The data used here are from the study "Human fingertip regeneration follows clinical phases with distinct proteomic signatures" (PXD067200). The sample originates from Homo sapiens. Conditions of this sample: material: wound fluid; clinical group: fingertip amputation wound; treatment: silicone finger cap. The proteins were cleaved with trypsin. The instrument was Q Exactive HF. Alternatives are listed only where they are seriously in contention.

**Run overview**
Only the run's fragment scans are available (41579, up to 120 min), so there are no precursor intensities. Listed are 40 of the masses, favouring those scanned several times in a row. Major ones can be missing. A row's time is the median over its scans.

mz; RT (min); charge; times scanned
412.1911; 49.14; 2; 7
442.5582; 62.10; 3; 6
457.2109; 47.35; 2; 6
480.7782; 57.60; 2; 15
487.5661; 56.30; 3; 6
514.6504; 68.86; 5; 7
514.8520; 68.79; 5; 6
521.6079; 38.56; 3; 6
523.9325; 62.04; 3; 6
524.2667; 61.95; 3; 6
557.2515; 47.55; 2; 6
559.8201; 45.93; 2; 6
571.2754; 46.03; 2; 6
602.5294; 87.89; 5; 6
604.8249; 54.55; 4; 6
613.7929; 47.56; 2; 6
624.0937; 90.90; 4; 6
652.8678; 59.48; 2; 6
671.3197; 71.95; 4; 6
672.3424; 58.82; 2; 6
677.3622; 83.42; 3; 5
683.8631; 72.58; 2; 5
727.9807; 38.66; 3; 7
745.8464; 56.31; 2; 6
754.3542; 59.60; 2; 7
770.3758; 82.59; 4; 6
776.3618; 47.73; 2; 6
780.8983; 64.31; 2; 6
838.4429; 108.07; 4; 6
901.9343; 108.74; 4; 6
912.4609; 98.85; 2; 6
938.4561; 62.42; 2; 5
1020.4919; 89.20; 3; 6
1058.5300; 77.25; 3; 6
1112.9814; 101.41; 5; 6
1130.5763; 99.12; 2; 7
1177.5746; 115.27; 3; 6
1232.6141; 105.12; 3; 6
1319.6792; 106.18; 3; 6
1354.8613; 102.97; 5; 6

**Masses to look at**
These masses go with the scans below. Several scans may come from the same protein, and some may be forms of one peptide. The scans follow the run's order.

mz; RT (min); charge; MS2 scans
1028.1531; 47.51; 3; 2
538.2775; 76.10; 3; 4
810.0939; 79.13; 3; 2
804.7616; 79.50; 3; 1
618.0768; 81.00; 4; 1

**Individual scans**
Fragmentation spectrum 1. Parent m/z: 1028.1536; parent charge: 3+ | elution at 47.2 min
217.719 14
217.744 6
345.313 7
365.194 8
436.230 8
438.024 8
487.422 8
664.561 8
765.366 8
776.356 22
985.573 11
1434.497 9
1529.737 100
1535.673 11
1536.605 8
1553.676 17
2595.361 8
Proposed peptide: no peptide assigned

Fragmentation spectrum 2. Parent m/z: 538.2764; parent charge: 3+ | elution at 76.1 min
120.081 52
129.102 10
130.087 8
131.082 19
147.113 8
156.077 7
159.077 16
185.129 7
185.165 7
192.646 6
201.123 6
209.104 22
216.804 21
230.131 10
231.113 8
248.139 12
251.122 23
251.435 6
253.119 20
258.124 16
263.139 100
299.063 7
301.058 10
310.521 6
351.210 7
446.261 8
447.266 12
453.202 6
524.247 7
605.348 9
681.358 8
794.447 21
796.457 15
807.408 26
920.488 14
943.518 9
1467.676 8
Proposed peptide: TDMELEVLRYTNK picked at isotope +1 [near certain, 99%]
What each peak is: 147.113 [y1], 131.082 [y2²⁺], 263.139 [y4²⁺], 794.447 [y6], 447.266 [y7²⁺], 129.102 [y1-H2O], 130.087 [y1-NH3]

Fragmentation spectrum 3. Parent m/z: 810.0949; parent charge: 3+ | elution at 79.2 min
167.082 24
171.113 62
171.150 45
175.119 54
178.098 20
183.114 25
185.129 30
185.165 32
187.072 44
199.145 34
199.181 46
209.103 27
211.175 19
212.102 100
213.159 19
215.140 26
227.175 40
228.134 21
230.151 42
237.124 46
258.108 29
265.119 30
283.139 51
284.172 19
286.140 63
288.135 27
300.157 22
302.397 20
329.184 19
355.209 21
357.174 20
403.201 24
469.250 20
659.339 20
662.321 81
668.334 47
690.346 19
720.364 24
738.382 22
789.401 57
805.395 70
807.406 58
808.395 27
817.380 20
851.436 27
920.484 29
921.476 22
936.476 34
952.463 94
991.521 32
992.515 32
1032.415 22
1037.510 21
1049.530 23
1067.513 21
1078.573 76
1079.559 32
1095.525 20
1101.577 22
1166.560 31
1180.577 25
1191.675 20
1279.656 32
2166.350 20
Proposed peptide: none found

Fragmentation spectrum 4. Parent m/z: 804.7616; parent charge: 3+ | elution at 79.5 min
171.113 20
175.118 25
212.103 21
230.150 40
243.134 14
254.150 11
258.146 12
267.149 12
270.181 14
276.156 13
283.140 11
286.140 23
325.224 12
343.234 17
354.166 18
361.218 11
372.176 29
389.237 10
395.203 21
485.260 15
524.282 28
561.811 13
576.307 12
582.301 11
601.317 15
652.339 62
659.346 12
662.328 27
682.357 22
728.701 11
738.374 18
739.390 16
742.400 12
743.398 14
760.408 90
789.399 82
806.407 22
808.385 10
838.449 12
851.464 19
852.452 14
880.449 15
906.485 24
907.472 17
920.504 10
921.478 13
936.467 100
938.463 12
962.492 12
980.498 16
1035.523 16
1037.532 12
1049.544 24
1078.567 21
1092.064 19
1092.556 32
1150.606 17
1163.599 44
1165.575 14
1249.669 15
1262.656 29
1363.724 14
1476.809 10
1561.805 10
Proposed peptide: TKLEEHLEGIVNIFHQYSVR [near certain, 99%]
What each peak is: 175.118 [y1], 361.218 [y3], 524.282 [y4], 652.339 [y5], 789.399 [y6], 395.203 [y6²⁺], 936.467 [y7], 1049.544 [y8], 1163.599 [y9], 582.301 [y9²⁺], 1262.656 [y10], 1561.805 [y13], 906.485 [y15²⁺], 1035.523 [y17²⁺], 1092.064 [y18²⁺], 230.150 [b2], 343.234 [b3], 601.317 [b5], 738.374 [b6], 851.464 [b7], 980.498 [b8], 1037.532 [b9], 1150.606 [b10], 1249.669 [b11], 1363.724 [b12], 682.357 [b12²⁺], 1476.809 [b13], 325.224 [b3-H2O], 962.492 [b8-H2O], 171.113 [int GI], 243.134 [int LE], 270.181 [int GIV], 354.166 [int LEE-H2O], 372.176 [int LEE], 1092.556 [y18²⁺+i]

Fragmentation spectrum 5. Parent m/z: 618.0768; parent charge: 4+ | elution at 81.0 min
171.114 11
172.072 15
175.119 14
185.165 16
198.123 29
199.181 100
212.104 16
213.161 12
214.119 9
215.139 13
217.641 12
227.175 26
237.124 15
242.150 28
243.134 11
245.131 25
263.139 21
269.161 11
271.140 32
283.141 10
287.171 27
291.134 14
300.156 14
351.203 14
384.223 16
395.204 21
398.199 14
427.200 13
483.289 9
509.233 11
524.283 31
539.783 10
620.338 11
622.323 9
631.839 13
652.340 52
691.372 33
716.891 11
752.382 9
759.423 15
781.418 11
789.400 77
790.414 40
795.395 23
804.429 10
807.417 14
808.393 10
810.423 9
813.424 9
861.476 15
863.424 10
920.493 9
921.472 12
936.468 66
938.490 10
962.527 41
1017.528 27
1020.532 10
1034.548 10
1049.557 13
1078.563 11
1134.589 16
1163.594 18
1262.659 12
Against scan 4, the neutral mass is about 57.02 Da heavier. Shared peaks include scan 4's y4, y5, y6, y6²⁺, y7, y8, y9 and y10. Moved by the same mass: that scan's b2 to 287.171, b6 to 795.395.
Proposed peptide: TK(cam)LEEHLEGIVNIFHQYSVR [toss-up, 60%]; alternatively (cam)-TKLEEHLEGIVNIFHQYSVR [long shot, 15%]
Too few site-determining ions to place the modification firmly.
What each peak is for the leading candidate: 175.119 [y1], 524.283 [y4], 652.340 [y5], 789.400 [y6], 395.204 [y6²⁺], 936.468 [y7], 1049.557 [y8], 1163.594 [y9], 1262.659 [y10], 631.839 [y10²⁺], 716.891 [y12²⁺], 781.418 [y13²⁺], 287.171 [b2], 795.395 [b6], 398.199 [b6²⁺], 269.161 [b2-H2O], 300.156 [int LEG], 384.223 [int GIVN], 509.233 [int LEEH]

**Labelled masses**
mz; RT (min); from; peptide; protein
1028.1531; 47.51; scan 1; unknown; -
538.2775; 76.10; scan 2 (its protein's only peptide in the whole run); TDMELEVLRYTNK picked at isotope +1; PEPD (rests on one peptide)
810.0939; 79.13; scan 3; unknown; -
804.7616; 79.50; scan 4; TKLEEHLEGIVNIFHQYSVR; S100A12
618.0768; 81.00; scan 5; TK(cam)LEEHLEGIVNIFHQYSVR (uncertain); S100A12, if the peptide is right